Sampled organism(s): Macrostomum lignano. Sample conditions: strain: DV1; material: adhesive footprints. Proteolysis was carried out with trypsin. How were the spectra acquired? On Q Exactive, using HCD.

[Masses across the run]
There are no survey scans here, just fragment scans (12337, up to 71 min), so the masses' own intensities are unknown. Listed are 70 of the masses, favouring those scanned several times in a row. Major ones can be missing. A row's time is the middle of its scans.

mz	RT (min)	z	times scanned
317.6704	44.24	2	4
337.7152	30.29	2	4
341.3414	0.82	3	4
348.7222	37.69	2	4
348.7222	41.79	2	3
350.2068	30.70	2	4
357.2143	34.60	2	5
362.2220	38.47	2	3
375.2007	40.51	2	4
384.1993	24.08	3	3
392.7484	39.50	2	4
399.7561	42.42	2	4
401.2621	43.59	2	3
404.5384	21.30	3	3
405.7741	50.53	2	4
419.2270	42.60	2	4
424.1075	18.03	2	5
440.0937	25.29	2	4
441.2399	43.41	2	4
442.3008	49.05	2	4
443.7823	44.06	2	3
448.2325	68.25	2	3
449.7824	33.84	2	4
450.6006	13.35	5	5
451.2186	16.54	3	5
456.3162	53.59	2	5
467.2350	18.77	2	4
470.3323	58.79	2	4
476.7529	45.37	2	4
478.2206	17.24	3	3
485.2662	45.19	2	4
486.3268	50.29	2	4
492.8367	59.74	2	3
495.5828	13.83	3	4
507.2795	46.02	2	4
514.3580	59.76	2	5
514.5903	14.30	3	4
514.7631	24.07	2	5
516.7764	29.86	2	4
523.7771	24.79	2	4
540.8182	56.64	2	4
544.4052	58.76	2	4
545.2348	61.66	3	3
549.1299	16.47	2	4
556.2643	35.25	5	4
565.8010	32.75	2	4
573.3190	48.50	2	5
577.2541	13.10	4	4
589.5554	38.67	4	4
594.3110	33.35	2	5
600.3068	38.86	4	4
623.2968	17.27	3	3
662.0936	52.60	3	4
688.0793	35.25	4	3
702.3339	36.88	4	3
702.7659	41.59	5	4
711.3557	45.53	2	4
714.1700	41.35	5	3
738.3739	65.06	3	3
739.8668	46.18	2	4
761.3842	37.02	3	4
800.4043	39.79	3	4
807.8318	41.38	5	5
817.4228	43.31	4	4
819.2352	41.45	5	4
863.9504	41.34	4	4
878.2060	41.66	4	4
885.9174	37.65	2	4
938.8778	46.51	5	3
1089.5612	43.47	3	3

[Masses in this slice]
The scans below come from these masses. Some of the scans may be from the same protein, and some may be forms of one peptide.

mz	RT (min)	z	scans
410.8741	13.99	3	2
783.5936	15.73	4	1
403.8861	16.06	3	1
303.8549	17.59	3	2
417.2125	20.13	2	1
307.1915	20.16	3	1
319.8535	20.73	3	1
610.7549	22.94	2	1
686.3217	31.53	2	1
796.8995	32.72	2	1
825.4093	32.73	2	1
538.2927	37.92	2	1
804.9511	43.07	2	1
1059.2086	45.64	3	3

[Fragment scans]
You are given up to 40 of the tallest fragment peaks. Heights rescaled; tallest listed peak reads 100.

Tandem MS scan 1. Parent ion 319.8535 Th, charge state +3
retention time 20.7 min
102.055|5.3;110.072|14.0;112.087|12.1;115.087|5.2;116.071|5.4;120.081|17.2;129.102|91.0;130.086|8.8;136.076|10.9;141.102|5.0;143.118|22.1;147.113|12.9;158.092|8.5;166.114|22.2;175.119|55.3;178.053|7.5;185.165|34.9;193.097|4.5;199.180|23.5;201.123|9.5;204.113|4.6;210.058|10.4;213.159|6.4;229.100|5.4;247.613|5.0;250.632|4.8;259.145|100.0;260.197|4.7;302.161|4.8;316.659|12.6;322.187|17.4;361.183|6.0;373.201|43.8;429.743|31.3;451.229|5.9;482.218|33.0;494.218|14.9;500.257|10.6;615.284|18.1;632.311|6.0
Best hit: VLIDGERR
Match confidence: 99%
Source protein: Adhesion protein 1 (A0A411ACX2)
Ions assigned:
mz,ion
102.06,Imm-E
112.09,Imm-R-NH3
158.09,y1-NH3
166.11,y2++
175.12,y1
185.17,a2
213.16,b2
250.63,y4-NH3++
259.15,y4++
316.66,y5++
373.20,y6++
429.74,y7++
500.26,y4-NH3
615.28,y5-NH3
632.31,y5

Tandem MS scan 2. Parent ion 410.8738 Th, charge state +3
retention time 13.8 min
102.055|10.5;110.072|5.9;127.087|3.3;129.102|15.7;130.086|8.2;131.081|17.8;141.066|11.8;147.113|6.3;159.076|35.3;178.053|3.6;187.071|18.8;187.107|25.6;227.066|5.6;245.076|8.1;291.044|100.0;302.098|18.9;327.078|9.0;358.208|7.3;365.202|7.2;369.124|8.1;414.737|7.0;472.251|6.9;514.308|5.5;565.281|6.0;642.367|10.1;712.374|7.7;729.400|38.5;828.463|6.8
Best hit: TGEDVSQRPNK
Match confidence: 99%
Source protein: Adhesion protein 1 (A0A411ACX2)
Ions assigned:
mz,ion
102.06,Imm-E
129.10,y1-H2O
130.09,y1-NH3
131.08,y2++
141.07,b2-H2O
147.11,y1
159.08,b2
187.07,internal-GE
187.11,internal-VS
227.07,internal-ED-H2O
245.08,internal-ED
302.10,internal-GED
358.21,y3
365.20,y6++
414.74,y7++
472.25,y8++
514.31,y4
565.28,y10++
642.37,y5
712.37,y6-NH3
729.40,y6
828.46,y7

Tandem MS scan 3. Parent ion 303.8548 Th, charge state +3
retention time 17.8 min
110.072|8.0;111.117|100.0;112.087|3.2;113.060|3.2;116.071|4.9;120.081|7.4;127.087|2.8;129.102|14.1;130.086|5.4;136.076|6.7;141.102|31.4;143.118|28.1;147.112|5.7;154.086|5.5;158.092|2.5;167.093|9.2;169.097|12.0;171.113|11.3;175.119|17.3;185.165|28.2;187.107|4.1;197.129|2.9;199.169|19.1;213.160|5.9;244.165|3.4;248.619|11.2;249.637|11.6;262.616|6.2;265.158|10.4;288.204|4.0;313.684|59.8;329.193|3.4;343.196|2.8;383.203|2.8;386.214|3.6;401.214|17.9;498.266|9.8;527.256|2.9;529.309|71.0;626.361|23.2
Best hit: IVAPPERK
Match confidence: 98%
Source protein: Actin (BOX15_Mlig032221g1, A0A267GD08)
Ions assigned:
mz,ion
112.09,Imm-R-NH3
129.10,y1-H2O
130.09,y1-NH3
147.11,y1
185.17,a2
213.16,b2
265.16,y4++
313.68,y5++
383.20,internal-PER
529.31,y4
626.36,y5

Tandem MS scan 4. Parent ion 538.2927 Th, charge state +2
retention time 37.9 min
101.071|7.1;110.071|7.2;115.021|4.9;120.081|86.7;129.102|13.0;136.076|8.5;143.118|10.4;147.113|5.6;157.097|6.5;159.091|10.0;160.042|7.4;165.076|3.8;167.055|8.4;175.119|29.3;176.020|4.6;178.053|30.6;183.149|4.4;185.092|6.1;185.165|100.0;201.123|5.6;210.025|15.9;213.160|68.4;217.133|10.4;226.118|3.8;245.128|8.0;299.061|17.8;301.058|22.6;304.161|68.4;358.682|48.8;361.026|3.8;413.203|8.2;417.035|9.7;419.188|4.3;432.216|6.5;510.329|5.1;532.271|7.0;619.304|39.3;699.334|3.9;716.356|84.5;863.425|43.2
Best hit: LVFPSLDER
Match confidence: 99%
Source protein: K Homology domain-containing protein (BOX15_Mlig028018g2, A0A267FWT4)
Ions assigned:
mz,ion
120.08,Imm-F
157.10,internal-PS-CO
175.12,y1
185.09,internal-PS
185.17,a2
201.12,internal-SL
213.16,b2
217.13,internal-FP-CO
245.13,internal-FP
304.16,y2
358.68,y6++
413.20,internal-PSLD
419.19,y3
432.22,y7++
532.27,y4
619.30,y5
699.33,y6-NH3
716.36,y6
863.43,y7

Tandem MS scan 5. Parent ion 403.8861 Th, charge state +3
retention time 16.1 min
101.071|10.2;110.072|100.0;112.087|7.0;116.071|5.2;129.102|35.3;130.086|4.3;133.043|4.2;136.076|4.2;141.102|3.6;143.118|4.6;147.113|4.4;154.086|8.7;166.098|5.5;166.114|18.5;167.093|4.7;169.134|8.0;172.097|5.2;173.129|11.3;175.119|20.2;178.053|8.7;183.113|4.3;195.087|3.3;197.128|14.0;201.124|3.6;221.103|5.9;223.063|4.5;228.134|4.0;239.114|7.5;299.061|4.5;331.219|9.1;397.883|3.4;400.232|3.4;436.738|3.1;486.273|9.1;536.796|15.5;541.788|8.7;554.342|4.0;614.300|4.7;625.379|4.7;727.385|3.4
Best hit: HTVQLGQDRR
Match confidence: 90%
Source protein: Adhesion protein 1 (A0A411ACX2)
Ions assigned:
mz,ion
101.07,Imm-Q
110.07,Imm-H
112.09,Imm-R-NH3
166.11,y2++
173.13,internal-TV-CO
175.12,y1
183.11,internal-TV-H2O
201.12,internal-TV
221.10,b2-H2O
228.13,internal-VQ
239.11,b2
331.22,y2
397.88,precursor-H2O+++
436.74,y7++
486.27,y8++
536.80,y9++
614.30,y5-NH3
727.39,y6-NH3

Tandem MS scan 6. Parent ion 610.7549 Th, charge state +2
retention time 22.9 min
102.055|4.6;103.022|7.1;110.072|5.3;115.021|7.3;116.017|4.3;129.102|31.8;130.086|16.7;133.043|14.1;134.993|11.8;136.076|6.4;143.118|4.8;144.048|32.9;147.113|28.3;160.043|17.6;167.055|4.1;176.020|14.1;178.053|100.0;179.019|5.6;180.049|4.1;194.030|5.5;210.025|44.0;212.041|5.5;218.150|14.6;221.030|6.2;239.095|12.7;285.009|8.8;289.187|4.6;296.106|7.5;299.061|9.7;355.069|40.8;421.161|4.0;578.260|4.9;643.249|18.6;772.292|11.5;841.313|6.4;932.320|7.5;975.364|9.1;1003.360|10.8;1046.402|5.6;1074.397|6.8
Best hit: C(+39.99)RDIDEC(+57.02)AAK
Match confidence: 70%
Source protein: Adhesion protein 1 (A0A411ACX2), if the peptide is right
Ions assigned:
mz,ion
102.06,Imm-E
116.02,a1
129.10,y1-H2O
130.09,y1-NH3
133.04,Imm-C(cam)
147.11,y1
218.15,y2
289.19,y3
578.26,y5
643.25,b5
772.29,b6
932.32,b7
975.36,a8
1003.36,b8
1046.40,a9
1074.40,b9

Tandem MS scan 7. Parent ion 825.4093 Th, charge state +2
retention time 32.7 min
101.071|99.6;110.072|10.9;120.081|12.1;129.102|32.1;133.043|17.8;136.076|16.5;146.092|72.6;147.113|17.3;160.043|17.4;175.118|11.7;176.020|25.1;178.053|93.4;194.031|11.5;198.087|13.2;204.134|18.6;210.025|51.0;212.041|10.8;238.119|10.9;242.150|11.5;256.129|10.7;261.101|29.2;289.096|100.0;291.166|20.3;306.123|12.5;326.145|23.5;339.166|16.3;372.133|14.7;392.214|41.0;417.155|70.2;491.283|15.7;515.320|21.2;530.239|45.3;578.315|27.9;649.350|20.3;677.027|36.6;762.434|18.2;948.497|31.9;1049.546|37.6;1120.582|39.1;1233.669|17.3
Best hit: (+57.02)-AC(+57.02)QLATGELASVTSGK
Match confidence: 90%
Source protein: Adhesion protein 1 (A0A411ACX2)
Ions assigned:
mz,ion
101.07,a1
129.10,y1-H2O
133.04,Imm-C(cam)
147.11,y1
204.13,y2
242.15,internal-QL
261.10,a2
289.10,b2
291.17,y3
392.21,y4
417.16,b3
491.28,y5
530.24,b4
578.32,y6
649.35,y7
762.43,y8
948.50,y10
1049.55,y11
1120.58,y12
1233.67,y13

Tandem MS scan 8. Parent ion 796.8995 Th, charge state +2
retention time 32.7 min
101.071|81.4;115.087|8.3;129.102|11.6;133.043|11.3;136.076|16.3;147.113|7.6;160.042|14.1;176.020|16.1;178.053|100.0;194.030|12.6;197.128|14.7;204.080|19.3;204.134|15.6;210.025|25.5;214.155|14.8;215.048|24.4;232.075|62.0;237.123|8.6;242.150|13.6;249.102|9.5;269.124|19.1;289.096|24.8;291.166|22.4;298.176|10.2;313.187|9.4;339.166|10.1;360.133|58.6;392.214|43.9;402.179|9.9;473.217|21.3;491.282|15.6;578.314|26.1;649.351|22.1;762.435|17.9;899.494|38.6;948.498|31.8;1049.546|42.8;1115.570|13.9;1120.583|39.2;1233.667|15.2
Compared with scan 7, the neutral mass is about 57.02 Da lighter. The peaks in common include that scan's y5, y6, y7, y8, y10, y11, y12 and y13. Shifted by that mass: that scan's b2 to 232.08, b3 to 360.13, b4 to 473.22.
Best hit: AC(+57.02)QLATGELASVTSGK
Match confidence: 99%
Source protein: Adhesion protein 1 (A0A411ACX2)
Ions assigned:
mz,ion
101.07,Imm-Q
129.10,y1-H2O
133.04,Imm-C(cam)
147.11,y1
204.08,a2
204.13,y2
214.16,internal-QL-CO
232.08,b2
242.15,internal-QL
289.10,internal-C(+57.02)Q
291.17,y3
313.19,internal-QLA
360.13,b3
392.21,y4
402.18,internal-C(+57.02)QL
473.22,b4
491.28,y5
578.31,y6
649.35,y7
762.44,y8
948.50,y10
1049.55,y11
1120.58,y12
1233.67,y13

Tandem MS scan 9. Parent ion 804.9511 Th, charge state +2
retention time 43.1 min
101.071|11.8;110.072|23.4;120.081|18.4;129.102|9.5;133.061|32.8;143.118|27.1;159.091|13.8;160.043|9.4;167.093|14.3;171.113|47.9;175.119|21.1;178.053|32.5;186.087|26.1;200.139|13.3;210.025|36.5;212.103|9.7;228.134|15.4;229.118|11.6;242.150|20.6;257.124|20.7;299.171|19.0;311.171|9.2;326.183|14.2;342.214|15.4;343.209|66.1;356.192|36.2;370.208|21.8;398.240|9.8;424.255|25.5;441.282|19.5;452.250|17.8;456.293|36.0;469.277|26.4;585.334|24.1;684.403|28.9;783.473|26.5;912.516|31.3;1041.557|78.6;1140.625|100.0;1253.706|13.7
Best hit: VAANIVEEVVEIPAR
Match confidence: 99%
Source protein: K Homology domain-containing protein (BOX15_Mlig028018g2, A0A267FWT4)
Ions assigned:
mz,ion
143.12,a2
171.11,b2
175.12,y1
186.09,internal-AN
200.14,internal-NI-CO
228.13,internal-NI
229.12,internal-VE
242.15,b3
257.12,internal-AAN
299.17,internal-ANI
326.18,y3-NH3
343.21,y3
356.19,b4
370.21,internal-AANI
398.24,internal-ANIV
441.28,a5
452.25,b5-NH3
456.29,y4
469.28,b5
585.33,y5
684.40,y6
783.47,y7
912.52,y8
1041.56,y9
1140.63,y10
1253.71,y11

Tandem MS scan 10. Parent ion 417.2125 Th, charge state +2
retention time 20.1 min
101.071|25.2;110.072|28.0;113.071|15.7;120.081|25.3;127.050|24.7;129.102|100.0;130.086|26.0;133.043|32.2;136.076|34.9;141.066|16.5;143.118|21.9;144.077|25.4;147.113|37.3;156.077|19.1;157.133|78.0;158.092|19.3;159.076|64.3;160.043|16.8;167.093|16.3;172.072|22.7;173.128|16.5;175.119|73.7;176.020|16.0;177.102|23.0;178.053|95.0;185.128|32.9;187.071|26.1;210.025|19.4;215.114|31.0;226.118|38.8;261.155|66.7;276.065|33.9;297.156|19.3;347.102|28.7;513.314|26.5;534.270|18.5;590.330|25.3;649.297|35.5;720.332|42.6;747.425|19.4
Best hit: LADC(+57.02)INK
Match confidence: 99%
Source protein: Adhesion protein 1 (A0A411ACX2)
Ions assigned:
mz,ion
129.10,y1-H2O
130.09,y1-NH3
133.04,Imm-C(cam)
147.11,y1
157.13,a2
185.13,b2
261.16,y2
347.10,internal-ADC(+57.02)
534.27,y4
649.30,y5
720.33,y6

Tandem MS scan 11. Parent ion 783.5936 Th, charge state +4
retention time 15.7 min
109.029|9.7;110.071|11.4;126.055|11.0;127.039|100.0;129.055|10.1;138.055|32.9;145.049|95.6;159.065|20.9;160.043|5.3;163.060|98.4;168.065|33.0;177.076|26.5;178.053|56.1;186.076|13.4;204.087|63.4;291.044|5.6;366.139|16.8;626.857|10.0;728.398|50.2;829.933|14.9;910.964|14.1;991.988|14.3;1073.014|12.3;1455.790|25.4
Best hit: not identified

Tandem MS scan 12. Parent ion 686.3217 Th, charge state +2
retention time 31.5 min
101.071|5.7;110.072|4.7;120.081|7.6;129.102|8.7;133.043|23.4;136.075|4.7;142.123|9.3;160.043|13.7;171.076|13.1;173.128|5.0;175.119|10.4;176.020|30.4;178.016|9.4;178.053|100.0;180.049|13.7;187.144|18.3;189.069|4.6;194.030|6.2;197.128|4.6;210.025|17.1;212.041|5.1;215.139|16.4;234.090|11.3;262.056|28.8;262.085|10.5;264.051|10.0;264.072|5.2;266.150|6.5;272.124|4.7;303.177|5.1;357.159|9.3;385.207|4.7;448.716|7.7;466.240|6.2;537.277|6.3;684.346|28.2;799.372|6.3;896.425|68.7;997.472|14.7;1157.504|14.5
Best hit: LTC(+57.02)TPDFAYGAR
Match confidence: 99%
Source protein: peptidylprolyl isomerase (BOX15_Mlig028979g1, A0A267F7U4)
Ions assigned:
mz,ion
120.08,Imm-F
133.04,Imm-C(cam)
136.08,Imm-Y
175.12,y1
187.14,a2
197.13,b2-H2O
215.14,b2
303.18,y3
357.16,b3-H2O
448.72,y8++
466.24,y4
537.28,y5
684.35,y6
799.37,y7
896.43,y8
997.47,y9
1157.50,y10

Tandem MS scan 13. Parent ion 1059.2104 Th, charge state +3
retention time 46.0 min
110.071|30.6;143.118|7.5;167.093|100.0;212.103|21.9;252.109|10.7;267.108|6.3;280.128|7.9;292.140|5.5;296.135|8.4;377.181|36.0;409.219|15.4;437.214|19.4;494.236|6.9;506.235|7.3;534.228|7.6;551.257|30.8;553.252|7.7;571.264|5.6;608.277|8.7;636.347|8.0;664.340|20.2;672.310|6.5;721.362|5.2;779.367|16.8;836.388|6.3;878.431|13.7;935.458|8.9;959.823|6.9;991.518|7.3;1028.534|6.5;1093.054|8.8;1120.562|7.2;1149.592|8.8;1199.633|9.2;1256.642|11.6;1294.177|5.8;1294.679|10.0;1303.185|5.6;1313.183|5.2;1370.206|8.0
Best hit: no confident match

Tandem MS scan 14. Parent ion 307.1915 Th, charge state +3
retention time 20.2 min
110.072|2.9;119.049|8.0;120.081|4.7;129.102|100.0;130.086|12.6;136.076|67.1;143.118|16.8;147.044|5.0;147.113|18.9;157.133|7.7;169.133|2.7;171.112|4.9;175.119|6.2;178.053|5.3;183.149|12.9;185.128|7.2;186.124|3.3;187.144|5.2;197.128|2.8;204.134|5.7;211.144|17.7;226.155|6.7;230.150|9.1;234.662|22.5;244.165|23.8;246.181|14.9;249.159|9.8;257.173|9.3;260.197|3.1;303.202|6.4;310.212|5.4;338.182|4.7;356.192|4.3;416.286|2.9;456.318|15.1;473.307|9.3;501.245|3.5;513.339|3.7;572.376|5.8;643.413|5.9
Best hit: YIAVTKPK
Match confidence: 95%
Source protein: Adhesion protein 1 (A0A411ACX2)
Ions assigned:
mz,ion
129.10,y1-H2O
130.09,y1-NH3
136.08,Imm-Y
147.11,y1
226.16,y2-H2O
244.17,y2
249.16,a2
473.31,y4
572.38,y5
643.41,y6

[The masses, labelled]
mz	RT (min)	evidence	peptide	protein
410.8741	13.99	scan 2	TGEDVSQRPNK	Adhesion protein 1 (A0A411ACX2)
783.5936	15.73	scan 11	unassigned	-
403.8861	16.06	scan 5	HTVQLGQDRR	Adhesion protein 1 (A0A411ACX2)
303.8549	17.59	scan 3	IVAPPERK	Actin (A0A267GD08)
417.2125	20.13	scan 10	LADC(+57.02)INK	Adhesion protein 1 (A0A411ACX2)
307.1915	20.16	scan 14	YIAVTKPK	Adhesion protein 1 (A0A411ACX2)
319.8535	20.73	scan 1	VLIDGERR	Adhesion protein 1 (A0A411ACX2)
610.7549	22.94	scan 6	C(+39.99)RDIDEC(+57.02)AAK (uncertain)	Adhesion protein 1 (A0A411ACX2), if the peptide is right
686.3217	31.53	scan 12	LTC(+57.02)TPDFAYGAR	peptidylprolyl isomerase (A0A267F7U4)
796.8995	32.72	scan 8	AC(+57.02)QLATGELASVTSGK	Adhesion protein 1 (A0A411ACX2)
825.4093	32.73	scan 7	(+57.02)-AC(+57.02)QLATGELASVTSGK	Adhesion protein 1 (A0A411ACX2)
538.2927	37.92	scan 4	LVFPSLDER	K Homology domain-containing protein (A0A267FWT4)
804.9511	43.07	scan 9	VAANIVEEVVEIPAR	K Homology domain-containing protein (A0A267FWT4)
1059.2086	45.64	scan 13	unassigned	-

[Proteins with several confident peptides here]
- Scans 1, 2, 5, 7, 8, 10 and 14: 6 peptides of Adhesion protein 1 (A0A411ACX2). These scans cover residues 2885-2900, 3114-3131, 3200-3210, 3736-3742 and 4299-4306 of its 5407 residues. Scan 6 may belong here too.
- Scans 4 and 9: 2 peptides of K Homology domain-containing protein (BOX15_Mlig028018g2, A0A267FWT4). These scans cover residues 644-658 and 756-764 of its 1308 residues.